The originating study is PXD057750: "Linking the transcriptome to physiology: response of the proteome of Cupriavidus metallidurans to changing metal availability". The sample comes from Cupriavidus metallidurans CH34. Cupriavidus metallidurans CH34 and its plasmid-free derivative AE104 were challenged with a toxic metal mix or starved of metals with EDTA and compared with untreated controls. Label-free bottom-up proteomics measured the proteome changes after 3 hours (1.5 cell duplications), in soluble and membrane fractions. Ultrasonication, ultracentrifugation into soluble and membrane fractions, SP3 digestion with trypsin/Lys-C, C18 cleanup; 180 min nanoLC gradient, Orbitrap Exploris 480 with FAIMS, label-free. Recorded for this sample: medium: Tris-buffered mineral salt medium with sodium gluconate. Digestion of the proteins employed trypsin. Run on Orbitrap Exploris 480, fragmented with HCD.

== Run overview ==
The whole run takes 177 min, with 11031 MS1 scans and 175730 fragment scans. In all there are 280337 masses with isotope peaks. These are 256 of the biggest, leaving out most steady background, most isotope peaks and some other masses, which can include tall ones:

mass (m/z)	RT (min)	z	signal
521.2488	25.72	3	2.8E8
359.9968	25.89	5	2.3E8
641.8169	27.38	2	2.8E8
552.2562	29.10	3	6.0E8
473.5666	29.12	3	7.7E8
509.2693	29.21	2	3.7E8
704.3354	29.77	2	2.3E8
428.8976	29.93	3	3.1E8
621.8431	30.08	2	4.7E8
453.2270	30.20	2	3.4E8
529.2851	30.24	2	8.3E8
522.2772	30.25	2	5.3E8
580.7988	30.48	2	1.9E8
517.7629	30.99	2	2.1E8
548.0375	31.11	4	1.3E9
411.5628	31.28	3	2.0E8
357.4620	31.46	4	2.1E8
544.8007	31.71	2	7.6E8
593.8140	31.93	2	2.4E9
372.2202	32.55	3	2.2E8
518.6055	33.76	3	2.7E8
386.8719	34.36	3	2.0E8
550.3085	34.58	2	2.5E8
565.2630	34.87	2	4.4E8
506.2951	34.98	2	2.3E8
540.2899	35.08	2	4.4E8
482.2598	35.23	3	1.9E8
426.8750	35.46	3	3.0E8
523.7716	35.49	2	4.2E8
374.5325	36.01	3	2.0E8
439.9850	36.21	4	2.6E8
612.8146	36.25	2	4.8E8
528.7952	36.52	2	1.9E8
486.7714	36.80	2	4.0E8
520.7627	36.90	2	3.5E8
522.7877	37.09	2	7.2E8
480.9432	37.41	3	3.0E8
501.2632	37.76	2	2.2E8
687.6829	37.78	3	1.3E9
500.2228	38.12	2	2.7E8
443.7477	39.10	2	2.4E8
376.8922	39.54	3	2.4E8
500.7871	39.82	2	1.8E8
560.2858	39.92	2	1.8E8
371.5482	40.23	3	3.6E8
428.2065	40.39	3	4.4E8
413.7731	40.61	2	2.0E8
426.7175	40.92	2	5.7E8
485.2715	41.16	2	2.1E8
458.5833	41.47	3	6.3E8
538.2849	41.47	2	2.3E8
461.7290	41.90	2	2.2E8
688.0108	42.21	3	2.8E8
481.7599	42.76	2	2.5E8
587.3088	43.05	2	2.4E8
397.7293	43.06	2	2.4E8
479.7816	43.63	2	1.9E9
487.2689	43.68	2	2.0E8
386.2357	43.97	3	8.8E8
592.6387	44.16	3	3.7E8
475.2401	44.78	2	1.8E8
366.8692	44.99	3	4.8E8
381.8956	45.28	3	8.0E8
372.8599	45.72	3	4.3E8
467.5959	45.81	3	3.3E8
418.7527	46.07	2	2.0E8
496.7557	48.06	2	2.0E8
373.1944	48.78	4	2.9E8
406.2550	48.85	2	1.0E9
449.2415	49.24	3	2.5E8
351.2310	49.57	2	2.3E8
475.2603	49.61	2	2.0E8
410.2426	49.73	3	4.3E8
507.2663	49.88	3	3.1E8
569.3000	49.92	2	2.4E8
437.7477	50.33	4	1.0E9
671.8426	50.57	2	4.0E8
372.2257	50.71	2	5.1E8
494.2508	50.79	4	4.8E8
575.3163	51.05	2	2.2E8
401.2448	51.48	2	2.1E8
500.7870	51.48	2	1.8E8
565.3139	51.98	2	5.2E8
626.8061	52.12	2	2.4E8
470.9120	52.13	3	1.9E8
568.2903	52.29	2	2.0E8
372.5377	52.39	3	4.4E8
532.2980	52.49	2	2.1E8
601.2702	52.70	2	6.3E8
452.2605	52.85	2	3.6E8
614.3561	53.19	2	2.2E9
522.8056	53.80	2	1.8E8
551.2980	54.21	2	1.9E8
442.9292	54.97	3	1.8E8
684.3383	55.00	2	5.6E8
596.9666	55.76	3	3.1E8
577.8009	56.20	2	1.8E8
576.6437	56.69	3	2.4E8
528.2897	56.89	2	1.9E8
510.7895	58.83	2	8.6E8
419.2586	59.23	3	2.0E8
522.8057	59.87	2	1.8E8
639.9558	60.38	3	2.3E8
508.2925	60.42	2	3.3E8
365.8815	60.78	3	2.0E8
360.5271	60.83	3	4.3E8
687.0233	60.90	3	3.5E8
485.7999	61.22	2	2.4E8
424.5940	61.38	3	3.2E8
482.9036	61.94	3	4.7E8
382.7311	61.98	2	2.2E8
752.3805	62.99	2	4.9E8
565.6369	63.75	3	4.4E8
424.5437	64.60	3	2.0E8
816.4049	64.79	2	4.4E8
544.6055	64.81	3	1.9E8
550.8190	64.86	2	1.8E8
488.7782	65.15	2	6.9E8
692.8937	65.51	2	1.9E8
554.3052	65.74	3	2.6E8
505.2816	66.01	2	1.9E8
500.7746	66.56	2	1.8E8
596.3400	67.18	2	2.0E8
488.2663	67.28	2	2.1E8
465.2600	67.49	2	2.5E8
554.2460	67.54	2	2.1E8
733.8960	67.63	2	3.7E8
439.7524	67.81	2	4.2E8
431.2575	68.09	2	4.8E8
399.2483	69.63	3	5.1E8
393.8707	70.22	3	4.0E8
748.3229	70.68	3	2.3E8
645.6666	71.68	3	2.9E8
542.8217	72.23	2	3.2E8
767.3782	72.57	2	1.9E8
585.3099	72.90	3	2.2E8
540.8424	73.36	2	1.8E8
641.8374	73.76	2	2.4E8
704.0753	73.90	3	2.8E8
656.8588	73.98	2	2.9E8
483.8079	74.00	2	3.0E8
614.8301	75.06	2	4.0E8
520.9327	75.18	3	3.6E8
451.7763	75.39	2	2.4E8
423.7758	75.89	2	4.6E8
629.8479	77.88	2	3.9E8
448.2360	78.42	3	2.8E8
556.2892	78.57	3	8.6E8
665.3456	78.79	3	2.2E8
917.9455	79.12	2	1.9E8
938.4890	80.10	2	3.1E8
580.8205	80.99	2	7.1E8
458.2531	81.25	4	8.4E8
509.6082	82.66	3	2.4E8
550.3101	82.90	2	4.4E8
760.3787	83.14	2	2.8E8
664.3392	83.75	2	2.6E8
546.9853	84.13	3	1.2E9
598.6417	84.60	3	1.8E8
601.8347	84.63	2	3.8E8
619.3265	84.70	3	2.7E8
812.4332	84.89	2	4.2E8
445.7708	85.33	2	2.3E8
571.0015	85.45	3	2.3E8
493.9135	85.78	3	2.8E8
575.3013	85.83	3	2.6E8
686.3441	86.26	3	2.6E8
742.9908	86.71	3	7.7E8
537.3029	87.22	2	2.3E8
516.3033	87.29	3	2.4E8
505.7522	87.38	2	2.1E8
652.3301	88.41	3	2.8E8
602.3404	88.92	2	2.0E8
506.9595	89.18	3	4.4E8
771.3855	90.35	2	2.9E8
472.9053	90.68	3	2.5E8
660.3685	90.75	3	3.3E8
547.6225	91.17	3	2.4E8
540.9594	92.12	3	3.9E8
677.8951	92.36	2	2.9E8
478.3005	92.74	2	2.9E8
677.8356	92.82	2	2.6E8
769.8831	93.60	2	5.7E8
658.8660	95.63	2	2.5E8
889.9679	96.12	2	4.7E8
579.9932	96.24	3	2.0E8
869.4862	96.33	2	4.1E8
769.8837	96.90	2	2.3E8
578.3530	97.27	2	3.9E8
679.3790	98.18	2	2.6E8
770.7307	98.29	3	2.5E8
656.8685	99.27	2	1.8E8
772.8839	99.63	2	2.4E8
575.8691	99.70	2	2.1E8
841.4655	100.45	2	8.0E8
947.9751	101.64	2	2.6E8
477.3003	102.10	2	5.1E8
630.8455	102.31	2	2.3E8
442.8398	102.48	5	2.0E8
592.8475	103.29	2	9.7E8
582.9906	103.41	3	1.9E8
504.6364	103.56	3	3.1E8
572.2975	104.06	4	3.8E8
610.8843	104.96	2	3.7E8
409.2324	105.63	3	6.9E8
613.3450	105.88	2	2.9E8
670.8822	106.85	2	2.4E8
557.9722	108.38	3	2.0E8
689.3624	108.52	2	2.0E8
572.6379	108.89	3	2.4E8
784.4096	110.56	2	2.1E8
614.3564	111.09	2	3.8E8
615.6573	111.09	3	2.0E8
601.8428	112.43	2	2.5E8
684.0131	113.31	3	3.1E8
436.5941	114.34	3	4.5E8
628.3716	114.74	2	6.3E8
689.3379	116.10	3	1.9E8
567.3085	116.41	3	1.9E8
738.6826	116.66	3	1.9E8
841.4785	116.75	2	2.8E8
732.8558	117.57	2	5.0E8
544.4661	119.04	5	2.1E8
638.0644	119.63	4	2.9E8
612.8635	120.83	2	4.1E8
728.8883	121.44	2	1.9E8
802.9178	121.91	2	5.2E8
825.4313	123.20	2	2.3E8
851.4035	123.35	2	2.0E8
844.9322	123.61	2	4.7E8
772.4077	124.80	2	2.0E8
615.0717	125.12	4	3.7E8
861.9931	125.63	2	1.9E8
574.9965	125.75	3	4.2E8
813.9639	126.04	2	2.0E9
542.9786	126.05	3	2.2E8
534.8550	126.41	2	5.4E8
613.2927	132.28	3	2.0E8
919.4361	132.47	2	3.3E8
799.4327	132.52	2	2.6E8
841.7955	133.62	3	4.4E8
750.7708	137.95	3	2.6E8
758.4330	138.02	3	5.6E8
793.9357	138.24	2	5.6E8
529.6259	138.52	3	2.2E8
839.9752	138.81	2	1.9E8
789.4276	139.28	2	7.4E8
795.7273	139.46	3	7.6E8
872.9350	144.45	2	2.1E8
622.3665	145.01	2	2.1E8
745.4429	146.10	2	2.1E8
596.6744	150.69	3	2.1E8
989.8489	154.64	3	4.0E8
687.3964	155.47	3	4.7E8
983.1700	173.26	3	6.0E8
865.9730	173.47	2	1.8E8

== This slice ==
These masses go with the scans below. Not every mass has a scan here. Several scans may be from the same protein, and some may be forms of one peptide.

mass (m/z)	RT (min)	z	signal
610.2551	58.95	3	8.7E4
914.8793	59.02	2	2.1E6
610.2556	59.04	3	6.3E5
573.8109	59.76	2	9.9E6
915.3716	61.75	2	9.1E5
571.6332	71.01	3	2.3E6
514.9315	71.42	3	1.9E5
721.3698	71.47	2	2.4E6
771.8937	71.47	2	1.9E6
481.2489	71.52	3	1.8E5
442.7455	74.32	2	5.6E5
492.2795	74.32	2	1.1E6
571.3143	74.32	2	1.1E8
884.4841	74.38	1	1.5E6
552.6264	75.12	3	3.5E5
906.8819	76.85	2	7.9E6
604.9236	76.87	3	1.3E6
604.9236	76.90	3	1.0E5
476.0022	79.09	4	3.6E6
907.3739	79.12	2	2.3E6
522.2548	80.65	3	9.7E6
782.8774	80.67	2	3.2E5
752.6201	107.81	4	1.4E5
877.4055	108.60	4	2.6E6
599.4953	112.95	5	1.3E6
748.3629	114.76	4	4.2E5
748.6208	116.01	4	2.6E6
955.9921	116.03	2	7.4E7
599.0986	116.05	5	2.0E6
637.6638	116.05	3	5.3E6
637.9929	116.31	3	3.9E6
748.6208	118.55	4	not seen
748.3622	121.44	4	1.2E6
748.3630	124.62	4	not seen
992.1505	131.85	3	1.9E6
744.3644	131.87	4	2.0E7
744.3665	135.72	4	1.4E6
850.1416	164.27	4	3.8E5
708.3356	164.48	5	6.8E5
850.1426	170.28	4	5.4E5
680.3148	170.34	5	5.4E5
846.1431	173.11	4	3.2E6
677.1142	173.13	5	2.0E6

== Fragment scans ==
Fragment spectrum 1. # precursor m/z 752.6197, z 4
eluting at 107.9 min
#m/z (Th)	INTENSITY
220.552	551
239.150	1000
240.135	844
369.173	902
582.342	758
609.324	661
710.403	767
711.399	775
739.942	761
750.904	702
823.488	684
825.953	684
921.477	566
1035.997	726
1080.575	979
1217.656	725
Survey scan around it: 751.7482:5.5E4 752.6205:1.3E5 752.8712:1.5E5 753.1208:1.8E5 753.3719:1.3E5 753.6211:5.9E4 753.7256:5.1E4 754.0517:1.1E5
Peak identities: 239.150 [b2-H2O], 240.135 [b2-NH3], 369.173 [b3-NH3], 582.342 [y4], 609.324 [y9++], 710.403 [y5], 823.488 [y6], 1080.575 [y8], 1217.656 [y9]
Leading candidate: QKEEFVNSVM(ox)NHTMVHEQLQFFLR (long shot); alternatively QKEEFVNSVMNHTM(ox)VHEQLQFFLR (long shot)
Source protein: Citrate synthase (gltA, Q1LKG8), if the peptide is right

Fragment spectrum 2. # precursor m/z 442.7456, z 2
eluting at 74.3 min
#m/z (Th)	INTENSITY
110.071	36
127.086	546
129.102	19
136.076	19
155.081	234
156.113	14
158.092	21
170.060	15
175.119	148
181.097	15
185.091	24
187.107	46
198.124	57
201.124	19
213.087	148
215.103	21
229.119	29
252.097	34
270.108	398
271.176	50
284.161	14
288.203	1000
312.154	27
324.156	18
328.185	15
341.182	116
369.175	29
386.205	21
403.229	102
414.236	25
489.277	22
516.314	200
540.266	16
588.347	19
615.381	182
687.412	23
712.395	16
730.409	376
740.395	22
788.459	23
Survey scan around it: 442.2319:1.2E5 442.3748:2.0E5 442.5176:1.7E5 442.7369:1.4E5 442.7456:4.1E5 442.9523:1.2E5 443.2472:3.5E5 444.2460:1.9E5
Peak identities: 127.086 [a2], 155.081 [b2], 158.092 [y1-NH3], 175.119 [y1], 185.091 [int PD-CO], 187.107 [int DV-CO], 201.124 [int ID-CO], 213.087 [int PD], 215.103 [int DV], 229.119 [int ID], 252.097 [b3-H2O], 270.108 [b3], 271.176 [y2-NH3], 288.203 [y2], 312.154 [int PDV], 328.185 [int DVI], 341.182 [a4], 369.175 [b4], 386.205 [y3-NH3], 403.229 [y3], 414.236 [y7++], 516.314 [y4], 540.266 [int PDVID], 615.381 [y5], 712.395 [y6-H2O], 730.409 [y6]
Leading candidate: GPDVIDIR (near certain)
Source protein: Citrate synthase (gltA, Q1LKG8)

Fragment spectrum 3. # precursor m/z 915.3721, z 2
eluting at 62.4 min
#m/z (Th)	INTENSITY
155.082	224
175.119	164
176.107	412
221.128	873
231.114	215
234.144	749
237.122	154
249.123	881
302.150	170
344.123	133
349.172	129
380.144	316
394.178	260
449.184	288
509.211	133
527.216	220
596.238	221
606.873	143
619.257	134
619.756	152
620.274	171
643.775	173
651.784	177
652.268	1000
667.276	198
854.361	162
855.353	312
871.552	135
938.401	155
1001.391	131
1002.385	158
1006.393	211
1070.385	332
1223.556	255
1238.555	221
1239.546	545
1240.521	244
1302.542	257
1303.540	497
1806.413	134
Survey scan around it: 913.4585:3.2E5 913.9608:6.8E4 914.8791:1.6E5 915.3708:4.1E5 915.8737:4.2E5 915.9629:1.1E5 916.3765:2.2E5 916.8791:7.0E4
Peak identities: 155.082 [int PG], 221.128 [a2], 231.114 [b2-H2O], 234.144 [y2], 249.123 [b2], 302.150 [int PGF], 349.172 [y3], 380.144 [int TYD], 394.178 [b3-H2O], 449.184 [int PGFM(ox)], 509.211 [y4], 527.216 [b4], 596.238 [y5], 620.274 [y12-CH4SO++], 652.268 [y12++], 667.276 [y6], 855.353 [y8], 1002.385 [y9], 1303.540 [y12]
Leading candidate: FTYDPGFM(ox)STASC(cam)N(deam)SK (near certain)
Source protein: Citrate synthase (gltA, Q1LKG8)

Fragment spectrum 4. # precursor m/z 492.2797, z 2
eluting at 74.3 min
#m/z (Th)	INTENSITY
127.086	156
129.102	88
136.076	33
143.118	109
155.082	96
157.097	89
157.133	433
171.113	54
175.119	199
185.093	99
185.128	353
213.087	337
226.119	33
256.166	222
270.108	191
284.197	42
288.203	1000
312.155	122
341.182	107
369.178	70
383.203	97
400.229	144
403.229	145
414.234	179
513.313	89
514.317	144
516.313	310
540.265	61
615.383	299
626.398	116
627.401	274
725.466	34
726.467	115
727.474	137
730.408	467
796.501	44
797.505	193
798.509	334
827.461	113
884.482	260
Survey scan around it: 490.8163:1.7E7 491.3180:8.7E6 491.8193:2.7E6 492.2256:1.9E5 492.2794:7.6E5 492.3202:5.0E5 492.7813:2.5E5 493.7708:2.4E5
Against scan 2, this peptide measures about 99.07 Da heavier. The two peak together, so the shorter may have broken off the longer in the ion source. Shared peaks include scan 2's y1, y2, y3, y4, y5, y6 and y7++. Moved by the same mass: scan 2's b3 to 369.178 (b4 here).
Peak identities: 127.086 [int GP-CO], 129.102 [a2], 155.082 [int GP], 157.097 [b2], 175.119 [y1], 185.093 [int PD-CO], 213.087 [int PD], 270.108 [int GPD], 288.203 [y2], 312.155 [int PDV], 341.182 [a4], 369.178 [b4], 403.229 [y3], 414.234 [y7++], 516.313 [y4], 540.265 [int PDVID], 615.383 [y5], 730.408 [y6], 827.461 [y7], 884.482 [y8]
Leading candidate: VGPDVIDIR (near certain)
Source protein: Citrate synthase (gltA, Q1LKG8)

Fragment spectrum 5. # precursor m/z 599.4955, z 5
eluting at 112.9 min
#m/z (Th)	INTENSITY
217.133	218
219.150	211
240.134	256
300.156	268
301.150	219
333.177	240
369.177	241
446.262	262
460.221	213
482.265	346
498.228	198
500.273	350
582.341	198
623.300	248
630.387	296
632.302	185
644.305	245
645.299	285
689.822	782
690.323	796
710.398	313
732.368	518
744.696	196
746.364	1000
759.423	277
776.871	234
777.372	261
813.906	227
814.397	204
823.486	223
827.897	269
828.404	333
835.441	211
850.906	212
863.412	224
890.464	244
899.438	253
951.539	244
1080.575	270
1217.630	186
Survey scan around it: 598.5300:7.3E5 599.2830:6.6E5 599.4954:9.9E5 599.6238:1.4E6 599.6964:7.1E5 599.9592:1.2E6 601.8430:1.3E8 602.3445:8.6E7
Peak identities: 240.134 [b2-NH3], 369.177 [b3-NH3], 498.228 [b4-NH3], 582.341 [y4], 644.305 [b5-H2O], 645.299 [b5-NH3], 710.398 [y5], 744.696 [y18+++], 823.486 [y6], 951.539 [y7], 1080.575 [y8], 1217.630 [y9]
Leading candidate: QKEEFVN(deam)SVMNHTMVHEQLQFFLR at M+1 (toss-up); alternatively QKEEFVNSVMN(deam)HTMVHEQLQFFLR at M+1 (toss-up); alternatively Q(deam)KEEFVNSVMNHTMVHEQLQFFLR at M+1 (long shot)
Source protein: Citrate synthase (gltA, Q1LKG8)

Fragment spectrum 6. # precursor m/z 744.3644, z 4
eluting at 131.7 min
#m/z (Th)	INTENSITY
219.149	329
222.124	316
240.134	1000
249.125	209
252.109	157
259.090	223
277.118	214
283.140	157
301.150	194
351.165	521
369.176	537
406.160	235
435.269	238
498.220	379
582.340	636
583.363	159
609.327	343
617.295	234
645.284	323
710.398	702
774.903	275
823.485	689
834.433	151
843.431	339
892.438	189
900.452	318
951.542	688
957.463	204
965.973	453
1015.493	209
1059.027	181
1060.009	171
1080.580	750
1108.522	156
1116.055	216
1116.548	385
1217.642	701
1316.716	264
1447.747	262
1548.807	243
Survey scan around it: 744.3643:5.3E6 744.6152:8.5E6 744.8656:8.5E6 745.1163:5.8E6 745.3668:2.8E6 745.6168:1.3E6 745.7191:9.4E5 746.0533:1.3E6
Peak identities: 222.124 [b2-H2O], 240.134 [b2], 249.125 [int EF-CO], 252.109 [int NH], 277.118 [int EF], 283.140 [int VNS-H2O], 301.150 [int VNS], 351.165 [b3-H2O], 369.176 [b3], 406.160 [int EEF], 435.269 [y3], 498.220 [b4], 582.340 [y4], 609.327 [y9++], 617.295 [a5], 645.284 [b5], 710.398 [y5], 774.903 [y12++], 823.485 [y6], 834.433 [y13-H2O++], 843.431 [y13++], 900.452 [y14++], 951.542 [y7], 957.463 [y15-NH3++], 965.973 [y15++], 1015.493 [y16++], 1059.027 [y17++], 1080.580 [y8], 1116.055 [y18++], 1116.548 [y18++ isotope], 1217.642 [y9], 1316.716 [y10], 1447.747 [y11], 1548.807 [y12]
Leading candidate: (pyro)-QKEEFVNSVMNHTMVHEQLQFFLR (near certain)
Source protein: Citrate synthase (gltA, Q1LKG8)

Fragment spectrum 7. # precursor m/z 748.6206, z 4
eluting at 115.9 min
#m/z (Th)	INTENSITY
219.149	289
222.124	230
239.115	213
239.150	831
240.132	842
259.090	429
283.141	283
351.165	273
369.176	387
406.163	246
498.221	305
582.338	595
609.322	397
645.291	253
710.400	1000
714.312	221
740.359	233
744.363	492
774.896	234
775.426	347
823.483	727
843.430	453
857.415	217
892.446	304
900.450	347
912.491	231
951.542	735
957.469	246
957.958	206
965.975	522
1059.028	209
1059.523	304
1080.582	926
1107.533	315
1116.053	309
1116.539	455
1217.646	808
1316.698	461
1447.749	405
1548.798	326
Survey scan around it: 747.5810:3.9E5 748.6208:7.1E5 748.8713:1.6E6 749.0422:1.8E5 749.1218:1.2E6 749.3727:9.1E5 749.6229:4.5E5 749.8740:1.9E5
Against scan 6, this peptide measures about 17.02 Da heavier. Shared peaks include that scan's y11, y12, y12++, y13++, y14++, y15++, y17++ and y18++.
Peak identities: 239.115 [int HT], 239.150 [b2-H2O], 240.132 [b2-NH3], 259.090 [int EE], 369.176 [b3-NH3], 406.163 [int EEF], 498.221 [b4-NH3], 582.338 [y4], 609.322 [y9++], 645.291 [b5-NH3], 710.400 [y5], 744.363 [y18+++], 774.896 [y12++], 823.483 [y6], 843.430 [y13++], 857.415 [b7-H2O], 900.450 [y14++], 951.542 [y7], 957.469 [y15-NH3++], 965.975 [y15++], 1059.028 [y17++], 1059.523 [y17++ isotope], 1080.582 [y8], 1107.533 [y18-NH3++], 1116.053 [y18++], 1217.646 [y9], 1316.698 [y10], 1447.749 [y11], 1548.798 [y12]
Leading candidate: QKEEFVNSVMNHTMVHEQLQFFLR (near certain)
Source protein: Citrate synthase (gltA, Q1LKG8)

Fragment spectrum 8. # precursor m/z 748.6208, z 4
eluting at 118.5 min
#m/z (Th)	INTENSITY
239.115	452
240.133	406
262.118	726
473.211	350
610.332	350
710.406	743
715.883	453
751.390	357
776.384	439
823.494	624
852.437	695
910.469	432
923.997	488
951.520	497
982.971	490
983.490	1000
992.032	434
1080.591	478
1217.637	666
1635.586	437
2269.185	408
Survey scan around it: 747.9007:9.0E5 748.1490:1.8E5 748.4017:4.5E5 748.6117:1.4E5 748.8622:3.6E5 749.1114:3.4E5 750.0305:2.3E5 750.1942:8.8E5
Same precursor as scan 7, but 3 min later. Shared peaks include scan 7's y5, y6, y8 and y9.
Peak identities: 240.133 [b2-NH3], 473.211 [b8-NH3++], 710.406 [y5], 823.494 [y6], 1080.591 [y8], 1217.637 [y9]
Leading candidate: QKEEFVNSVMNHTMVHEQLQFFLR (toss-up)
Source protein: Citrate synthase (gltA, Q1LKG8), if the peptide is right

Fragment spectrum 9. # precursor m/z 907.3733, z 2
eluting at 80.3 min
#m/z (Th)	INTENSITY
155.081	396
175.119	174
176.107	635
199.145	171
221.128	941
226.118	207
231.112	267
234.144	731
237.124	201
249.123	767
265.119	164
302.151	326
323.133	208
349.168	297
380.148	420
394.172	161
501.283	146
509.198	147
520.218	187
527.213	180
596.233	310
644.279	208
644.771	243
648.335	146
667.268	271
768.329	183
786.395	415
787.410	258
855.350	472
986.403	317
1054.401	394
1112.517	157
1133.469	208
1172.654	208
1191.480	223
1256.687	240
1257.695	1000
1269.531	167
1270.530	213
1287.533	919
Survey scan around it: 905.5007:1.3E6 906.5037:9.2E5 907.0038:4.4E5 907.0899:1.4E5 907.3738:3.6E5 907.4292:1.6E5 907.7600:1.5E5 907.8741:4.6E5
Compared with scan 3, the neutral mass is about 16.00 Da lighter. Recurring here: scan 3's b2, b4, y2, y3, y4, y5, y6 and y8. Shifted by that mass, divided by the ion's charge: that scan's y9 to 986.403, y12 to 1287.533, y12++ to 644.279.
Peak identities: 155.081 [int PG], 221.128 [a2], 231.112 [b2-H2O], 234.144 [y2], 237.124 [int TY-CO], 249.123 [b2], 265.119 [int TY], 302.151 [int PGF], 349.168 [y3], 380.148 [int TYD], 394.172 [b3-H2O], 509.198 [y4], 520.218 [int PGFMS], 527.213 [b4], 596.233 [y5], 644.279 [y12++], 667.268 [y6], 768.329 [y7], 855.350 [y8], 986.403 [y9], 1133.469 [y10], 1269.531 [y12-H2O], 1270.530 [y12-NH3], 1287.533 [y12]
Leading candidate: FTYDPGFMSTASC(cam)N(deam)SK (near certain)
Source protein: Citrate synthase (gltA, Q1LKG8)

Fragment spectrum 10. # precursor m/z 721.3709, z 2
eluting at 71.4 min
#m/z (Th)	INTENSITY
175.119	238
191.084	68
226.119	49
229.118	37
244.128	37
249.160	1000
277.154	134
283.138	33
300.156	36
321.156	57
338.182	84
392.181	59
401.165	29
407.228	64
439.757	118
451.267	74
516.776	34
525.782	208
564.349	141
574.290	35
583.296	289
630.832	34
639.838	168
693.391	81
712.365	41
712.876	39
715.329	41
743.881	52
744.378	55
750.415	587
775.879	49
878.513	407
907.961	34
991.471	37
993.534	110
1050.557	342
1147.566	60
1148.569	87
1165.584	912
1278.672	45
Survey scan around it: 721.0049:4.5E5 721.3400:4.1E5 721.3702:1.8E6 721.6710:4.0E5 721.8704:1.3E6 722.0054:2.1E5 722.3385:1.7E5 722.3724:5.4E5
Peak identities: 175.119 [y1], 229.118 [int ID], 244.128 [int DK], 249.160 [a2], 277.154 [b2], 300.156 [int GEL], 321.156 [y2-NH3], 338.182 [y2], 392.181 [b3], 401.165 [int IDGD], 439.757 [y7++], 451.267 [y3], 516.776 [y9-H2O++], 525.782 [y9++], 564.349 [y4], 574.290 [y10-H2O++], 583.296 [y10++], 630.832 [y11-H2O++], 639.838 [y11++], 693.391 [y5], 712.365 [parent-H2O++], 750.415 [y6], 878.513 [y7], 991.471 [b9], 993.534 [y8], 1050.557 [y9], 1147.566 [y10-H2O], 1165.584 [y10], 1278.672 [y11]
Leading candidate: YIDGDKGELLYR (near certain)
Source protein: Citrate synthase (gltA, Q1LKG8)

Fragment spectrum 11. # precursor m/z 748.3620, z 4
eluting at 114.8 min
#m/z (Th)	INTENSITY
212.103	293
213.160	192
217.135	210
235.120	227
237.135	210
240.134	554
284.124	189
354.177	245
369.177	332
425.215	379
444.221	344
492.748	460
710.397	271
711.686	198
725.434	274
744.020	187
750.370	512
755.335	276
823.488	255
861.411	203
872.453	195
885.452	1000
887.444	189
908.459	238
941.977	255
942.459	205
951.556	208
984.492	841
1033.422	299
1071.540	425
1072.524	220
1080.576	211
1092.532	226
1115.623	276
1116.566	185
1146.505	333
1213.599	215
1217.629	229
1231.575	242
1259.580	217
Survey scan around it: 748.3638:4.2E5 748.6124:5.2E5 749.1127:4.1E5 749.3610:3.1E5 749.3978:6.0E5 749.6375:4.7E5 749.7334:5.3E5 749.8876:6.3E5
Against scan 6, the neutral mass is about 15.99 Da heavier. Recurring here: scan 6's b2, b3, y5, y6, y7, y8 and y9. Shifted by that mass, divided by the ion's charge: that scan's y14++ to 908.459.
Peak identities: 240.134 [b2], 369.177 [b3], 710.397 [y5], 711.686 [y17+++], 755.335 [b13-H2O++], 823.488 [y6], 908.459 [y14++], 951.556 [y7], 1080.576 [y8], 1217.629 [y9]
Leading candidate: (pyro)-QKEEFVNSVMNHTM(ox)VHEQLQFFLR (likely); alternatively (pyro)-QKEEFVNSVM(ox)NHTMVHEQLQFFLR (long shot)
Source protein: Citrate synthase (gltA, Q1LKG8)

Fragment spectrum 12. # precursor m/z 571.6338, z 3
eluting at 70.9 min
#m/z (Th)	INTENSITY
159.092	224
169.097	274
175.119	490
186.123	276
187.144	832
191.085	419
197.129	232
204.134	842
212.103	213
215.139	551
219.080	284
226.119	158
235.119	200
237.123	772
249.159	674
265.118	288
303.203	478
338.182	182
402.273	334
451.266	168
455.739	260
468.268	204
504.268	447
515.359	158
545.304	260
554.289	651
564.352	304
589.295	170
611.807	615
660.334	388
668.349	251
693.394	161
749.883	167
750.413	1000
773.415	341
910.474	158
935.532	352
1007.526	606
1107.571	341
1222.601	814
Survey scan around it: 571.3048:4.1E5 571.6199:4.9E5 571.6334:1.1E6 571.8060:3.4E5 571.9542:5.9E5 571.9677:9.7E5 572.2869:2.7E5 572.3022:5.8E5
Compared with scan 10, the neutral mass is about 271.15 Da heavier. Recurring here: that scan's y1, y2, y3, y4, y5 and y6.
Peak identities: 175.119 [y1], 187.144 [a2], 197.129 [b2-H2O], 215.139 [b2], 237.123 [int TY-CO], 265.118 [int TY], 338.182 [y2], 451.266 [y3], 468.268 [y7++], 554.289 [y9++], 564.352 [y4], 611.807 [y10++], 668.349 [y11++], 693.394 [y5], 749.883 [y12++], 750.413 [y6], 935.532 [y7], 1107.571 [y9], 1222.601 [y10]
Leading candidate: ITYIDGDK(cam)GELLYR (very likely)
Source protein: Citrate synthase (gltA, Q1LKG8)

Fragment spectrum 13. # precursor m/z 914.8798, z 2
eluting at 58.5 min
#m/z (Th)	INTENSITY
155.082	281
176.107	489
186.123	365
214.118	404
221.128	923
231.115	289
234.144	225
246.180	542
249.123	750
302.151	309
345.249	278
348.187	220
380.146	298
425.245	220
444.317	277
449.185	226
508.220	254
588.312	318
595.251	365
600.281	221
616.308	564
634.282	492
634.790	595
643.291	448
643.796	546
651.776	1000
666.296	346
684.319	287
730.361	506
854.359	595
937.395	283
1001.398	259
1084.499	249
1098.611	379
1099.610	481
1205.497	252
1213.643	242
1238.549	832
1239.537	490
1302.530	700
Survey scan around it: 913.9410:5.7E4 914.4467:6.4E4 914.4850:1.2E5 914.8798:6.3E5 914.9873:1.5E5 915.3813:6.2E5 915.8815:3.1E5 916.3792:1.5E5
Against scan 3, this peptide measures about 0.98 Da lighter. Shared peaks include that scan's b2 and y2. Moved by the same mass: scan 3's y3 to 348.187, y4 to 508.220, y5 to 595.251, y6 to 666.296, y8 to 854.359.
Peak identities: 221.128 [a2], 231.115 [b2-H2O], 234.144 [y2], 249.123 [b2], 302.151 [int PGF], 348.187 [y3], 380.146 [int TYD], 449.185 [int PGFM(ox)], 508.220 [y4], 595.251 [y5], 651.776 [y12++], 666.296 [y6], 854.359 [y8], 1001.398 [y9], 1205.497 [y11], 1238.549 [y12-CH4SO], 1302.530 [y12]
Leading candidate: FTYDPGFM(ox)STASC(cam)NSK (near certain)
Source protein: Citrate synthase (gltA, Q1LKG8)

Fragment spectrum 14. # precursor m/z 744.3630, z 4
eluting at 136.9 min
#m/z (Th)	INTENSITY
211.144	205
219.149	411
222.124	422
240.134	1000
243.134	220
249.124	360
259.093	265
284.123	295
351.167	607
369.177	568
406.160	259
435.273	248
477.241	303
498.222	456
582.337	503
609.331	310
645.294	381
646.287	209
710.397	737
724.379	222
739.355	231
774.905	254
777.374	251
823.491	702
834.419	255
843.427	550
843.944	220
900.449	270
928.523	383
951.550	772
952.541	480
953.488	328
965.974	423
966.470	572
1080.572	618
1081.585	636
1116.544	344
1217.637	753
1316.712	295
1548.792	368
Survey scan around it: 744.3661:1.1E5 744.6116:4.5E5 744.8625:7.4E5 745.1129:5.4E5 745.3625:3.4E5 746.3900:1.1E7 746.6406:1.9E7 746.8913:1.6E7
The same precursor as scan 6, but 5 min later. Shared peaks include scan 6's y9, y9++, y10, y12, y12++, y13++, y14++ and y15++.
Peak identities: 222.124 [b2-H2O], 240.134 [b2], 259.093 [int EE], 351.167 [b3-H2O], 369.177 [b3], 406.160 [int EEF], 435.273 [y3], 498.222 [b4], 582.337 [y4], 609.331 [y9++], 645.294 [b5], 710.397 [y5], 724.379 [y11++], 774.905 [y12++], 823.491 [y6], 834.419 [y13-H2O++], 843.427 [y13++], 900.449 [y14++], 951.550 [y7], 965.974 [y15++], 966.470 [y15++ isotope], 1080.572 [y8], 1217.637 [y9], 1316.712 [y10], 1548.792 [y12]
Leading candidate: (pyro)-QKEEFVNSVMNHTMVHEQLQFFLR (near certain)
Source protein: Citrate synthase (gltA, Q1LKG8)

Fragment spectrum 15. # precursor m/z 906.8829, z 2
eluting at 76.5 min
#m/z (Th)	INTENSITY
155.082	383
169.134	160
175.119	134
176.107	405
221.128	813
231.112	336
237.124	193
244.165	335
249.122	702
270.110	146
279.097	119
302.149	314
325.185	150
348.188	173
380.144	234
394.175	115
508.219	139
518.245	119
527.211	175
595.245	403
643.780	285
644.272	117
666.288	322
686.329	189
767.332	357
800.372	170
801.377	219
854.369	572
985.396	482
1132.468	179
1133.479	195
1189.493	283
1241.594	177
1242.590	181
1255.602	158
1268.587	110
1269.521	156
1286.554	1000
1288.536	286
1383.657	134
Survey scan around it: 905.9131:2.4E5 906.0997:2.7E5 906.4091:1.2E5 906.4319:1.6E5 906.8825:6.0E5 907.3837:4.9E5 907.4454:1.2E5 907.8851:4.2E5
Compared with scan 9, the neutral mass is about 0.98 Da lighter. Shared peaks include scan 9's b2 and b4. Moved by the same mass: that scan's y3 to 348.188, y4 to 508.219, y5 to 595.245, y6 to 666.288, y7 to 767.332.
Peak identities: 155.082 [int PG], 221.128 [a2], 231.112 [b2-H2O], 249.122 [b2], 270.110 [int DPG], 279.097 [int YD], 302.149 [int PGF], 348.188 [y3], 380.144 [int TYD], 394.175 [b3-H2O], 508.219 [y4], 527.211 [b4], 595.245 [y5], 643.780 [y12++], 666.288 [y6], 767.332 [y7], 854.369 [y8], 985.396 [y9], 1132.468 [y10], 1133.479 [y10 isotope], 1189.493 [y11], 1269.521 [y12-NH3], 1286.554 [y12]
Leading candidate: FTYDPGFMSTASC(cam)NSK (near certain)
Source protein: Citrate synthase (gltA, Q1LKG8)

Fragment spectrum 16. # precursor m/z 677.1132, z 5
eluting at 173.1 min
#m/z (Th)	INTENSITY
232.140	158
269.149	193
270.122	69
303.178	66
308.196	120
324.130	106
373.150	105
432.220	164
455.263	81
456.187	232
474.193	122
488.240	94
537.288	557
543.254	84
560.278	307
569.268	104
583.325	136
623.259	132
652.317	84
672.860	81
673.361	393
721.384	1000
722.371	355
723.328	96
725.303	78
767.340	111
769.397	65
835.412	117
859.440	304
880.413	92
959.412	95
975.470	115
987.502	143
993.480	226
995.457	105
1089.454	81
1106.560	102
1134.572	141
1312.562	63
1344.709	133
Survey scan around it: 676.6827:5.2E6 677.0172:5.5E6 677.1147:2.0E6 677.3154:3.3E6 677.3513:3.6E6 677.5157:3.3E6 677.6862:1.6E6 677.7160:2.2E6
Peak identities: 269.149 [y4++], 303.178 [y2], 324.130 [b3], 488.240 [b10-H2O++], 537.288 [y4], 623.259 [b6], 652.317 [y5], 725.303 [y12++], 767.340 [y6], 835.412 [b8], 880.413 [y7], 959.412 [y16++], 975.470 [b10-H2O], 993.480 [b10], 995.457 [y8], 1106.560 [b11], 1312.562 [y11]
Leading candidate: DAHPMAVLTGLVGAMSAFYHDAMDIDDPHQR (very likely)
Source protein: Citrate synthase (gltA, Q1LKG8)
Probable second peptide in the scan: DAWTLPPLFQWLQAEGR/3 at m/z 676.68, with 232.140 [y2], 373.150 [b3], 432.220 [y4], 560.278 [y5], 673.361 [y6], 859.440 [y7], 987.502 [y8], 1134.572 [y9], 1344.709 [y11]

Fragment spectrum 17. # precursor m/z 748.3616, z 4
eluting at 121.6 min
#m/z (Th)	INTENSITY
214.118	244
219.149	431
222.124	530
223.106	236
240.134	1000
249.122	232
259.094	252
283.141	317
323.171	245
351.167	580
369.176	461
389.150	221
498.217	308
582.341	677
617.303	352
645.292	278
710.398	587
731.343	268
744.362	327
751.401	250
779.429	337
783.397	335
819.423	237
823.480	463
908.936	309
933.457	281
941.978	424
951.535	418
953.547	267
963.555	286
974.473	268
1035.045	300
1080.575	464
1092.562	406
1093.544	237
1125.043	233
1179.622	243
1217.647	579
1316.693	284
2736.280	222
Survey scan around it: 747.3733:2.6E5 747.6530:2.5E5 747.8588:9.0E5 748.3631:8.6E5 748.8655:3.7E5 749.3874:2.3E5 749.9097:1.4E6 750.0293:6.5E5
Against scan 6, the neutral mass is about 15.99 Da heavier. The peaks in common include that scan's b5, y4, y5, y6, y7, y8, y9 and y10.
Peak identities: 214.118 [int VN], 222.124 [b2-H2O], 223.106 [b2-NH3], 240.134 [b2], 259.094 [int EE], 351.167 [b3-H2O], 369.176 [b3], 498.217 [b4], 582.341 [y4], 645.292 [b5], 710.398 [y5], 744.362 [b6], 823.480 [y6], 951.535 [y7], 1080.575 [y8], 1217.647 [y9], 1316.693 [y10]
Leading candidate: (pyro)-QKEEFVNSVM(ox)NHTMVHEQLQFFLR (toss-up); alternatively (pyro)-QKEEFVNSVMNHTM(ox)VHEQLQFFLR (toss-up)
Source protein: Citrate synthase (gltA, Q1LKG8)

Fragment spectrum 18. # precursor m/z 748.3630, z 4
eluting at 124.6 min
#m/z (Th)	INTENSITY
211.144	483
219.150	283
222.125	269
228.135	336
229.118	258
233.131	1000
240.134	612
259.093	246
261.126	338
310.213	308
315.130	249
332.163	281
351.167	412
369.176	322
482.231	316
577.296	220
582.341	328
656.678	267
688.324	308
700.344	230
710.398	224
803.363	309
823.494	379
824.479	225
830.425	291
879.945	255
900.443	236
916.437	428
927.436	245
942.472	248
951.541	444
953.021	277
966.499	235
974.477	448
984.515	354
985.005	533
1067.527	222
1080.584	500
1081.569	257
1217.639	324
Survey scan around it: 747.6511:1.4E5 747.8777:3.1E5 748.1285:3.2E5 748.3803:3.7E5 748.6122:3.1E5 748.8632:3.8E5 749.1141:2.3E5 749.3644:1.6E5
Against scan 6, the neutral mass is about 15.99 Da heavier. Recurring here: scan 6's b2, b3, y4, y5, y7, y8, y9 and y14++.
Peak identities: 222.125 [b2-H2O], 240.134 [b2], 332.163 [int TMV], 351.167 [b3-H2O], 369.176 [b3], 582.341 [y4], 710.398 [y5], 900.443 [y14++], 951.541 [y7], 1080.584 [y8], 1217.639 [y9]
Leading candidate: (pyro)-QKEEFVNSVM(ox)NHTMVHEQLQFFLR (toss-up); alternatively (pyro)-QKEEFVNSVMNHTM(ox)VHEQLQFFLR (long shot)
Source protein: Citrate synthase (gltA, Q1LKG8)

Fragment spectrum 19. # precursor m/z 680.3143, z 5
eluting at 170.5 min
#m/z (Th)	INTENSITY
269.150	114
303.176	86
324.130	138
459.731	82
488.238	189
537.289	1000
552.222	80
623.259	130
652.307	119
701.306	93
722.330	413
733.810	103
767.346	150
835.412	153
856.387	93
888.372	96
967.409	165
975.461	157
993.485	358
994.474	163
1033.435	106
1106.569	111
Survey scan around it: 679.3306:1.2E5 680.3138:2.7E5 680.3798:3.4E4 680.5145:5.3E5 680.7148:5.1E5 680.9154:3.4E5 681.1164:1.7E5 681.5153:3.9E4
Compared with scan 16, this peptide measures about 16.01 Da heavier. Shared peaks include scan 16's b8, b10, b11, y2, y4, y4++, y5 and y6. Shifted by that mass, divided by the ion's charge: scan 16's y16++ to 967.409.
Peak identities: 269.150 [y4++], 303.176 [y2], 324.130 [b3], 459.731 [b9-H2O++], 488.238 [b10-H2O++], 537.289 [y4], 552.222 [b5], 623.259 [b6], 652.307 [y5], 722.330 [b7], 767.346 [y6], 835.412 [b8], 888.372 [y14++], 967.409 [y16++], 975.461 [b10-H2O], 993.485 [b10], 1106.569 [b11]
Leading candidate: DAHPMAVLTGLVGAMSAFYHDAM(ox)DIDDPHQR (very likely)
Source protein: Citrate synthase (gltA, Q1LKG8)

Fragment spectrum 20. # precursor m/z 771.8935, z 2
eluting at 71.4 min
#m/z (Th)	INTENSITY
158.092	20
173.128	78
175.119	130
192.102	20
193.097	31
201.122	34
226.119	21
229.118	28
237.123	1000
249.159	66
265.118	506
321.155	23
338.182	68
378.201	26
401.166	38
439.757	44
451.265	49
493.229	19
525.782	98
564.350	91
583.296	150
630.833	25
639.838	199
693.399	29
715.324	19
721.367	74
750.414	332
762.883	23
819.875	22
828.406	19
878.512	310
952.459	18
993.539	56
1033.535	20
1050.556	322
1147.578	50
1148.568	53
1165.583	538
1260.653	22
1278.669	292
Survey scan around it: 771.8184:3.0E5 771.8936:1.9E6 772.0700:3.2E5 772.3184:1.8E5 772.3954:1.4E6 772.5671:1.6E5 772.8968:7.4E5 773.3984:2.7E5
Against scan 10, the neutral mass is about 101.05 Da heavier. The two peak together, so the shorter may have broken off the longer in the ion source. Shared peaks include that scan's y7++, y8, y9, y9++, y10, y10++, y11 and y11++. Shifted by that mass: that scan's b2 to 378.201 (b3 here), b3 to 493.229 (b4 here).
Peak identities: 158.092 [y1-NH3], 175.119 [y1], 201.122 [int ID-CO], 229.118 [int ID], 237.123 [a2], 265.118 [b2], 321.155 [y2-NH3], 338.182 [y2], 378.201 [b3], 401.166 [int IDGD], 439.757 [y7++], 451.265 [y3], 493.229 [b4], 525.782 [y9++], 564.350 [y4], 583.296 [y10++], 630.833 [y11-H2O++], 639.838 [y11++], 693.399 [y5], 721.367 [y12++], 750.414 [y6], 762.883 [parent-H2O++], 878.512 [y7], 993.539 [y8], 1033.535 [y9-NH3], 1050.556 [y9], 1147.578 [y10-H2O], 1165.583 [y10], 1260.653 [y11-H2O], 1278.669 [y11]
Leading candidate: TYIDGDKGELLYR (near certain)
Source protein: Citrate synthase (gltA, Q1LKG8)

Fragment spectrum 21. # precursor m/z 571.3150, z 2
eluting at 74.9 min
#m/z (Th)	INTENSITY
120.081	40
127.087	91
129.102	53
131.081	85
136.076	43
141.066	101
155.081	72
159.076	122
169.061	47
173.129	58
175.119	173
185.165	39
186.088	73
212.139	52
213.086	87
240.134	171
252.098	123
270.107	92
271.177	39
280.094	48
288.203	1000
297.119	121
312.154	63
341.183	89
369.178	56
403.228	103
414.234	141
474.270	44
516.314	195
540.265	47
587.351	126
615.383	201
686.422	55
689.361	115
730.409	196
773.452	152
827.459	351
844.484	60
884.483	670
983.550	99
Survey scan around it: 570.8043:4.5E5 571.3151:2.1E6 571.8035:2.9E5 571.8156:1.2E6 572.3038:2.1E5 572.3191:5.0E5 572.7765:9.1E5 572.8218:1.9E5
Compared with scan 4, this peptide measures about 158.07 Da heavier. The two peak together, so the shorter may have broken off the longer in the ion source. Shared peaks include that scan's y2, y3, y4, y5, y6, y7, y7++ and y8.
Peak identities: 127.087 [int GP-CO], 131.081 [a2], 141.066 [b2-H2O], 155.081 [int GP], 159.076 [b2], 175.119 [y1], 213.086 [int PD], 240.134 [b3-H2O], 270.107 [int GPD], 271.177 [y2-NH3], 288.203 [y2], 312.154 [int PDV], 369.178 [int VGPD], 403.228 [y3], 414.234 [y7++], 516.314 [y4], 540.265 [int PDVID], 615.383 [y5], 730.409 [y6], 827.459 [y7], 884.483 [y8], 983.550 [y9]
Leading candidate: GTVGPDVIDIR (near certain)
Source protein: Citrate synthase (gltA, Q1LKG8)

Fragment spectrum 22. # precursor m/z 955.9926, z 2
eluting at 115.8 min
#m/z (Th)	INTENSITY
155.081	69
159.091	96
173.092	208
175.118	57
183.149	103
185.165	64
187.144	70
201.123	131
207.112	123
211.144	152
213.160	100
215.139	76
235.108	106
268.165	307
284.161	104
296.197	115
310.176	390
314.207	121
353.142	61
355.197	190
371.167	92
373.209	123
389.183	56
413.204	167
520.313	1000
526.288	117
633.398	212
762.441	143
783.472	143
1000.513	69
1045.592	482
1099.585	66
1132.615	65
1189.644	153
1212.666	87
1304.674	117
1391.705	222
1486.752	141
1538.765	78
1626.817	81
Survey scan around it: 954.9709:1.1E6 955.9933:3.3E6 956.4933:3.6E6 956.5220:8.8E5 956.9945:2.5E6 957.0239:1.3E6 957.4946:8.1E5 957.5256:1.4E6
Peak identities: 155.081 [b2-H2O], 173.092 [b2], 183.149 [int LP-CO], 187.144 [int TL-CO], 201.123 [int LS], 207.112 [int SF-CO], 211.144 [int LP], 215.139 [int TL], 235.108 [int SF], 268.165 [b3-H2O], 284.161 [int PSV], 310.176 [y2], 355.197 [b4-H2O], 373.209 [b4], 413.204 [int PSVE], 520.313 [y4], 526.288 [int PSVEL], 633.398 [y5], 762.441 [y6], 1045.592 [y9], 1132.615 [y10], 1189.644 [y11], 1304.674 [y12], 1391.705 [y13], 1538.765 [y14]
Leading candidate: ATLSFSDGSPSVELPIYK (near certain)
Source protein: Citrate synthase (gltA, Q1LKG8)

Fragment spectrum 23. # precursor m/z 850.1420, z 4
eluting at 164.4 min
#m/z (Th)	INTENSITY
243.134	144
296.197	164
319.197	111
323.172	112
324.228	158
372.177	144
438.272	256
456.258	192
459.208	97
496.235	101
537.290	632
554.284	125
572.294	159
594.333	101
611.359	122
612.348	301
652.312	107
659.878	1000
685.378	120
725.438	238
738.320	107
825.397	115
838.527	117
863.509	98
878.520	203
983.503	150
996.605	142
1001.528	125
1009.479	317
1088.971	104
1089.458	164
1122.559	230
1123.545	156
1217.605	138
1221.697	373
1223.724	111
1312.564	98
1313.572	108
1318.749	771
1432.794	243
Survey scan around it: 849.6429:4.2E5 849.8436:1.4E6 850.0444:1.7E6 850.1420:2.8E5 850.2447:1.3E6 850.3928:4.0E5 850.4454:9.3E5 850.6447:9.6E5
Against scan 16, this peptide measures about 16.01 Da heavier. The peaks in common include scan 16's y4, y5 and y11. Moved by the same mass: scan 16's b10 to 1009.479, b11 to 1122.559.
Peak identities: 496.235 [b10-H2O++], 537.290 [y4], 652.312 [y5], 738.320 [b7], 1009.479 [b10], 1088.971 [y19++], 1122.559 [b11], 1312.564 [y11], 1313.572 [y11 isotope]
Leading candidate: DAHPM(ox)AVLTGLVGAMSAFYHDAMDIDDPHQR (toss-up)
Source protein: Citrate synthase (gltA, Q1LKG8), if the peptide is right

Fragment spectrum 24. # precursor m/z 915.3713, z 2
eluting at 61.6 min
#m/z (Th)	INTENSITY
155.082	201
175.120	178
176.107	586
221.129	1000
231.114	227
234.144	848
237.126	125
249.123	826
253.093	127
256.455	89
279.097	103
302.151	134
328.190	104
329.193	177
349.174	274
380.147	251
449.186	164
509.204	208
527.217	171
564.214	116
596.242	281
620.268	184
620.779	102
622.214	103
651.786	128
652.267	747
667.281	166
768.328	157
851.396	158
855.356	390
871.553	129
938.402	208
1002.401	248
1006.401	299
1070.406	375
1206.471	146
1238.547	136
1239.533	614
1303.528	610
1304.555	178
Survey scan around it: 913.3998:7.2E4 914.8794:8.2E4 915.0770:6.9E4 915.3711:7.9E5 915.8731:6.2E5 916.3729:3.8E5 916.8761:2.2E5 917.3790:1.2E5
Same precursor as scan 3. Recurring here: that scan's y3, y4, y5, y6, y8, y9, y12 and y12++.
Peak identities: 155.082 [int PG], 221.129 [a2], 231.114 [b2-H2O], 234.144 [y2], 249.123 [b2], 279.097 [int YD], 302.151 [int PGF], 349.174 [y3], 380.147 [int TYD], 449.186 [int PGFM(ox)], 509.204 [y4], 527.217 [b4], 596.242 [y5], 620.268 [y12-CH4SO++], 652.267 [y12++], 667.281 [y6], 768.328 [y7], 855.356 [y8], 1002.401 [y9], 1206.471 [y11], 1239.533 [y12-CH4SO], 1303.528 [y12]
Leading candidate: FTYDPGFM(ox)STASC(cam)N(deam)SK (near certain)
Source protein: Citrate synthase (gltA, Q1LKG8)

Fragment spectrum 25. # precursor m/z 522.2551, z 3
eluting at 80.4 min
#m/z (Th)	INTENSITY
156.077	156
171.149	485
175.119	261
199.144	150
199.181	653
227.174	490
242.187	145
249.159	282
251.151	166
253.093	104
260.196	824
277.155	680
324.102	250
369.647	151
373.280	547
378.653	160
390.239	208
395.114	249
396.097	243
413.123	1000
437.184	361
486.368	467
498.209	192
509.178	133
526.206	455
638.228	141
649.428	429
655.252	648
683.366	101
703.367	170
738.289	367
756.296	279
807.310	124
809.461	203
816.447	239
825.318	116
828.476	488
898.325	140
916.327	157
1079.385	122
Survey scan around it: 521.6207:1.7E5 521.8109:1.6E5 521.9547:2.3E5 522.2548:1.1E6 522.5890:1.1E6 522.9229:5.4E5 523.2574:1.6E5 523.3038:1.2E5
Peak identities: 199.181 [int LL-CO], 227.174 [int LL], 242.187 [y2-H2O], 249.159 [int YL-CO], 251.151 [int HL], 253.093 [int DH], 260.196 [y2], 277.155 [int YL], 324.102 [int C(cam)Y], 369.647 [b6-H2O++], 373.280 [y3], 378.653 [b6++], 390.239 [int YLL], 395.114 [b3-H2O], 413.123 [b3], 437.184 [int C(cam)YL], 486.368 [y4], 498.209 [a4], 526.206 [b4], 649.428 [y5], 655.252 [b5], 738.289 [b6-H2O], 756.296 [b6], 809.461 [y6], 898.325 [b7-H2O], 916.327 [b7], 1079.385 [b8]
Leading candidate: C(cam)DHLETC(cam)YLLLK (near certain)
Source protein: Citrate synthase (gltA, Q1LKG8)

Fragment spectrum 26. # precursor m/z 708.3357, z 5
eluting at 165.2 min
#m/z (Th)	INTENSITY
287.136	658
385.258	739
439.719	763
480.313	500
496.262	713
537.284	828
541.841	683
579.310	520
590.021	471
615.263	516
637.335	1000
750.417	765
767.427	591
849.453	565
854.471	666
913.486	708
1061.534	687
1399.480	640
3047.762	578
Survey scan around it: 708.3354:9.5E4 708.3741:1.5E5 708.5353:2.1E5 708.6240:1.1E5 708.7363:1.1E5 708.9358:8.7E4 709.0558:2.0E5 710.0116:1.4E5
Peak identities: 439.719 [b8++], 496.262 [b9++], 537.284 [y4]
Leading candidate: RDAHPMAVLTGLVGAMSAFYHDAMDIDDPHQR (toss-up)
Source protein: Citrate synthase (gltA, Q1LKG8), if the peptide is right

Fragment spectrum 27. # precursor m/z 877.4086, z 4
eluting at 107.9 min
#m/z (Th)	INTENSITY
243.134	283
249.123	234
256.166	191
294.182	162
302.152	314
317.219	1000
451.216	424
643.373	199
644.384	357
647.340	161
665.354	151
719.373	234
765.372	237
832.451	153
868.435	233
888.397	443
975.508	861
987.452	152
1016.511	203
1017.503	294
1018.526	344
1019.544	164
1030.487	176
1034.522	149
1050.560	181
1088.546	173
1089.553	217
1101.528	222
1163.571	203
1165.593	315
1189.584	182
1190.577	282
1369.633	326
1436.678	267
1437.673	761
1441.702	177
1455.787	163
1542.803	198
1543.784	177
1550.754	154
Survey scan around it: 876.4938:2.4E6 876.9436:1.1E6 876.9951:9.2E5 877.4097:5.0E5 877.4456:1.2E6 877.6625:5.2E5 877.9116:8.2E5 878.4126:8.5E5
Peak identities: 249.123 [b2], 975.508 [y8-H2O], 1050.560 [y9], 1101.528 [y18++], 1165.593 [y10], 1542.803 [y13]
Leading candidate: FTYDPGFMSTASC(cam)NSK(cam)ITYIDGDKGELLYR (long shot)
Source protein: Citrate synthase (gltA, Q1LKG8), if the peptide is right

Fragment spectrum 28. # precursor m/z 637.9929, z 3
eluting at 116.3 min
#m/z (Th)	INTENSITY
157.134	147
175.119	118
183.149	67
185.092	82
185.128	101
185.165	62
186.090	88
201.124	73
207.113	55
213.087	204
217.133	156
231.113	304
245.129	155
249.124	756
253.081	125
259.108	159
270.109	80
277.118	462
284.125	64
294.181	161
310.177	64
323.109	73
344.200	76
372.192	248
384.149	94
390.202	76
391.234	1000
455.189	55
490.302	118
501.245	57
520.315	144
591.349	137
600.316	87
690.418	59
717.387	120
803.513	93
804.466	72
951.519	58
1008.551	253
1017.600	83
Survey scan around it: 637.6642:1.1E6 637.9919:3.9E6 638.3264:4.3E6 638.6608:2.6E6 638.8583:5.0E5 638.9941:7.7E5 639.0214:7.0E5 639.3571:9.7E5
Peak identities: 310.177 [y2], 520.315 [y4]
Leading candidate: ATLSFSDGSPSVELPIYK at M+1 (toss-up)
Source protein: Citrate synthase (gltA, Q1LKG8), if the peptide is right

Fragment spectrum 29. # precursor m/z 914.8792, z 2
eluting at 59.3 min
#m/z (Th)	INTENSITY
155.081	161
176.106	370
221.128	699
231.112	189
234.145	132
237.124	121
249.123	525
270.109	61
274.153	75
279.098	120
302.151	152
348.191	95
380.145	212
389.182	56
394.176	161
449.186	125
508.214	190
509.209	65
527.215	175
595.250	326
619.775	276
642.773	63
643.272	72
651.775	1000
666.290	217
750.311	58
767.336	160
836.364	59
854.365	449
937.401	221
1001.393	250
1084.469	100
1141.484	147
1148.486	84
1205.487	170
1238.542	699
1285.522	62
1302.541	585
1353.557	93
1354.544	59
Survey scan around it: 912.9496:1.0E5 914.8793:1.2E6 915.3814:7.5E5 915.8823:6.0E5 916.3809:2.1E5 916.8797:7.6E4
The same precursor as scan 13. Recurring here: scan 13's y4, y5, y6, y8, y9, y11, y12 and y12++.
Peak identities: 155.081 [int PG], 221.128 [a2], 231.112 [b2-H2O], 234.145 [y2], 249.123 [b2], 270.109 [int DPG], 279.098 [int YD], 302.151 [int PGF], 348.191 [y3], 380.145 [int TYD], 394.176 [b3-H2O], 449.186 [int PGFM(ox)], 508.214 [y4], 509.209 [b4-H2O], 527.215 [b4], 595.250 [y5], 619.775 [y12-CH4SO++], 642.773 [y12-H2O++], 643.272 [y12-NH3++], 651.775 [y12++], 666.290 [y6], 750.311 [y7-NH3], 767.336 [y7], 836.364 [y8-H2O], 854.365 [y8], 937.401 [y9-CH4SO], 1001.393 [y9], 1084.469 [y10-CH4SO], 1148.486 [y10], 1205.487 [y11], 1238.542 [y12-CH4SO], 1285.522 [y12-NH3], 1302.541 [y12]
Leading candidate: FTYDPGFM(ox)STASC(cam)NSK (near certain)
Source protein: Citrate synthase (gltA, Q1LKG8)

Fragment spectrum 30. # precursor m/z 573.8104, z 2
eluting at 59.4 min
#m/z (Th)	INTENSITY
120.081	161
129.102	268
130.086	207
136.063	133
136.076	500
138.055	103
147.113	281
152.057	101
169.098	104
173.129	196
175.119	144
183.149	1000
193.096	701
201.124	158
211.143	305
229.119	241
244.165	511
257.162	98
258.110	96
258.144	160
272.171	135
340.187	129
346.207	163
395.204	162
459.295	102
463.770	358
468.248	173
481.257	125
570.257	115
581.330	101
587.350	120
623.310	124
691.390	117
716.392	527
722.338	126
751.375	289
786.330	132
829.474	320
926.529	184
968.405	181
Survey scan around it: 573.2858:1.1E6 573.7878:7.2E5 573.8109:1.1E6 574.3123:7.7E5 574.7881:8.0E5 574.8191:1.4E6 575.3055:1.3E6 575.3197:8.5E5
Peak identities: 129.102 [y1-H2O], 130.086 [y1-NH3], 136.076 [imm(Y)], 147.113 [y1], 193.096 [a2], 257.162 [y2-H2O], 258.144 [y2-NH3], 340.187 [int PIE], 346.207 [y3], 459.295 [y4], 463.770 [y8++], 468.248 [int PIEQ], 581.330 [int PIEQL], 587.350 [y5], 716.392 [y6], 829.474 [y7], 926.529 [y8]
Leading candidate: GYPIEQLAQK (near certain)
Source protein: Citrate synthase (gltA, Q1LKG8)

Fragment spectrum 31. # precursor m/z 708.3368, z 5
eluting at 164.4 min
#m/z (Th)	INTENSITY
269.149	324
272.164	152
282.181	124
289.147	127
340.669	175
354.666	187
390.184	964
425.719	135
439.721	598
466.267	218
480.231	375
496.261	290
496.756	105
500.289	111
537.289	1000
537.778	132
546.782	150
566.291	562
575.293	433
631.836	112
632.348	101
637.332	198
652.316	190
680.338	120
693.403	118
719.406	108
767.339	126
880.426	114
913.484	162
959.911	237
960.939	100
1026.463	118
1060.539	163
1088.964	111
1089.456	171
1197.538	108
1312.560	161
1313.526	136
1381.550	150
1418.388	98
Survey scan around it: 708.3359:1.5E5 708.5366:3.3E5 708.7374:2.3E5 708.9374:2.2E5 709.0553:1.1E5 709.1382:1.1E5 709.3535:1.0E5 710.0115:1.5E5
Compared with scan 16, this peptide measures about 156.12 Da heavier. Shared peaks include that scan's y4, y4++, y5, y6, y7 and y11.
Peak identities: 269.149 [y4++], 289.147 [b5++], 354.666 [b6++], 390.184 [b7++], 439.721 [b8++], 480.231 [b4], 496.261 [b9++], 537.289 [y4], 537.778 [b10-H2O++], 546.782 [b10++], 566.291 [b11-H2O++], 575.293 [b11++], 631.836 [b12++], 652.316 [y5], 767.339 [y6], 880.426 [y7], 1088.964 [y19++], 1089.456 [y19++ isotope], 1197.538 [y10], 1312.560 [y11]
Leading candidate: RDAHPMAVLTGLVGAMSAFYHDAMDIDDPHQR (near certain)
Source protein: Citrate synthase (gltA, Q1LKG8)

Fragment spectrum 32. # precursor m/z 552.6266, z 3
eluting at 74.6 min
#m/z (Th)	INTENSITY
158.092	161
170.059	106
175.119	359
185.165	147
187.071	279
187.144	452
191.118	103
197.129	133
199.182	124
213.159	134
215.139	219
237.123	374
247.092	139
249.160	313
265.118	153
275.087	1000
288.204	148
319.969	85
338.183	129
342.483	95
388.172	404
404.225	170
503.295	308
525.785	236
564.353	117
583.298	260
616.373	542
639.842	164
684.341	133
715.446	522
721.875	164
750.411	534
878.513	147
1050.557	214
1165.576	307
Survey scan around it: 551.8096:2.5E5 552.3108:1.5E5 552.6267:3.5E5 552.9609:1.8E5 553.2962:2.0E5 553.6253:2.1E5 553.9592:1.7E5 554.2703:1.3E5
Compared with scan 12, the neutral mass is about 57.02 Da lighter. The peaks in common include that scan's b2, y1, y2, y4 and y6. Moved by the same mass, divided by the ion's charge: scan 12's y7 to 878.513, y9 to 1050.557, y9++ to 525.785, y10 to 1165.576, y10++ to 583.298.
Peak identities: 158.092 [y1-NH3], 175.119 [y1], 187.144 [a2], 197.129 [b2-H2O], 215.139 [b2], 338.183 [y2], 525.785 [y9++], 564.353 [y4], 583.298 [y10++], 639.842 [y11++], 750.411 [y6], 878.513 [y7], 1050.557 [y9], 1165.576 [y10]
Leading candidate: ITYIDGDKGELLYR (near certain)
Source protein: Citrate synthase (gltA, Q1LKG8)

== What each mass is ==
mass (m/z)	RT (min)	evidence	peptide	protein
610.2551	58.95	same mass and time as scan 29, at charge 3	FTYDPGFM(ox)STASC(cam)NSK	gltA
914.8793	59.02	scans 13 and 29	FTYDPGFM(ox)STASC(cam)NSK	gltA
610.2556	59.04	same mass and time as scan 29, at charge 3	FTYDPGFM(ox)STASC(cam)NSK	gltA
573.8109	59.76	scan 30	GYPIEQLAQK	gltA
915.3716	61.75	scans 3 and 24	FTYDPGFM(ox)STASC(cam)N(deam)SK	gltA
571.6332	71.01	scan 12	ITYIDGDK(cam)GELLYR	gltA
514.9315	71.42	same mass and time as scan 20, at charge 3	TYIDGDKGELLYR	gltA
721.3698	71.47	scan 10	YIDGDKGELLYR	gltA
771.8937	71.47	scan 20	TYIDGDKGELLYR	gltA
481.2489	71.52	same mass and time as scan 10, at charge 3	YIDGDKGELLYR	gltA
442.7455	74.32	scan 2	GPDVIDIR	gltA
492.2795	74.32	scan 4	VGPDVIDIR	gltA
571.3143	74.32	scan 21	GTVGPDVIDIR	gltA
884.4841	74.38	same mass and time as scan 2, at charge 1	GPDVIDIR	gltA
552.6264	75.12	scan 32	ITYIDGDKGELLYR	gltA
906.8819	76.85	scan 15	FTYDPGFMSTASC(cam)NSK	gltA
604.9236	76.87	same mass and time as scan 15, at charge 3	FTYDPGFMSTASC(cam)NSK	gltA
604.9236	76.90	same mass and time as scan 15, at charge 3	FTYDPGFMSTASC(cam)NSK	gltA
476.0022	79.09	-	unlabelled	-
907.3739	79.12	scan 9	FTYDPGFMSTASC(cam)N(deam)SK	gltA
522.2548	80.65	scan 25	C(cam)DHLETC(cam)YLLLK	gltA
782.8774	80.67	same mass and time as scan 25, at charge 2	C(cam)DHLETC(cam)YLLLK	gltA
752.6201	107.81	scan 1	QKEEFVNSVM(ox)NHTMVHEQLQFFLR (only a guess)	gltA, if the peptide is right
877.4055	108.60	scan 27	FTYDPGFMSTASC(cam)NSK(cam)ITYIDGDKGELLYR (only a guess)	gltA, if the peptide is right
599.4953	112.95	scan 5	QKEEFVN(deam)SVMNHTMVHEQLQFFLR at M+1 (uncertain)	gltA
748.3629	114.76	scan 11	(pyro)-QKEEFVNSVMNHTM(ox)VHEQLQFFLR (site uncertain)	gltA
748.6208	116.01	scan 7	QKEEFVNSVMNHTMVHEQLQFFLR	gltA
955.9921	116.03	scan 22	ATLSFSDGSPSVELPIYK	gltA
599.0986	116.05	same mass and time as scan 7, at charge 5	QKEEFVNSVMNHTMVHEQLQFFLR	gltA
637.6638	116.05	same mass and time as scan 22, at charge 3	ATLSFSDGSPSVELPIYK	gltA
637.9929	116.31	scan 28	ATLSFSDGSPSVELPIYK at M+1 (uncertain)	gltA, if the peptide is right
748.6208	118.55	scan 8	QKEEFVNSVMNHTMVHEQLQFFLR (uncertain)	gltA, if the peptide is right
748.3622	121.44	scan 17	(pyro)-QKEEFVNSVM(ox)NHTMVHEQLQFFLR (site uncertain)	gltA
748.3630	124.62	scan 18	(pyro)-QKEEFVNSVM(ox)NHTMVHEQLQFFLR (site uncertain)	gltA
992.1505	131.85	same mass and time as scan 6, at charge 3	(pyro)-QKEEFVNSVMNHTMVHEQLQFFLR	gltA
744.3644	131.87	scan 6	(pyro)-QKEEFVNSVMNHTMVHEQLQFFLR	gltA
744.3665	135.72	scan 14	(pyro)-QKEEFVNSVMNHTMVHEQLQFFLR	gltA
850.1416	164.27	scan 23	DAHPM(ox)AVLTGLVGAMSAFYHDAMDIDDPHQR (uncertain)	gltA, if the peptide is right
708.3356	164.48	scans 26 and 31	RDAHPMAVLTGLVGAMSAFYHDAMDIDDPHQR	gltA
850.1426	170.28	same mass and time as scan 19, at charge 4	DAHPMAVLTGLVGAMSAFYHDAM(ox)DIDDPHQR	gltA
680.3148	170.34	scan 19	DAHPMAVLTGLVGAMSAFYHDAM(ox)DIDDPHQR	gltA
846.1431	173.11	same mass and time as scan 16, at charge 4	DAHPMAVLTGLVGAMSAFYHDAMDIDDPHQR	gltA
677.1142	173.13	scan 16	DAHPMAVLTGLVGAMSAFYHDAMDIDDPHQR	gltA

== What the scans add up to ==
- Scans 2, 3, 4, 5, 6, 7, 9, 10, 11, 12, 13, 14, 15, 16, 17, 18, 19, 20, 21, 22, 24, 25, 29, 30, 31 and 32: 13 peptides of Citrate synthase (gltA, Q1LKG8). These scans cover residues 8-36, 45-96, 104-127 and 131-162 of its 433 residues. Scans 1, 8, 23, 26, 27 and 28 may belong here too.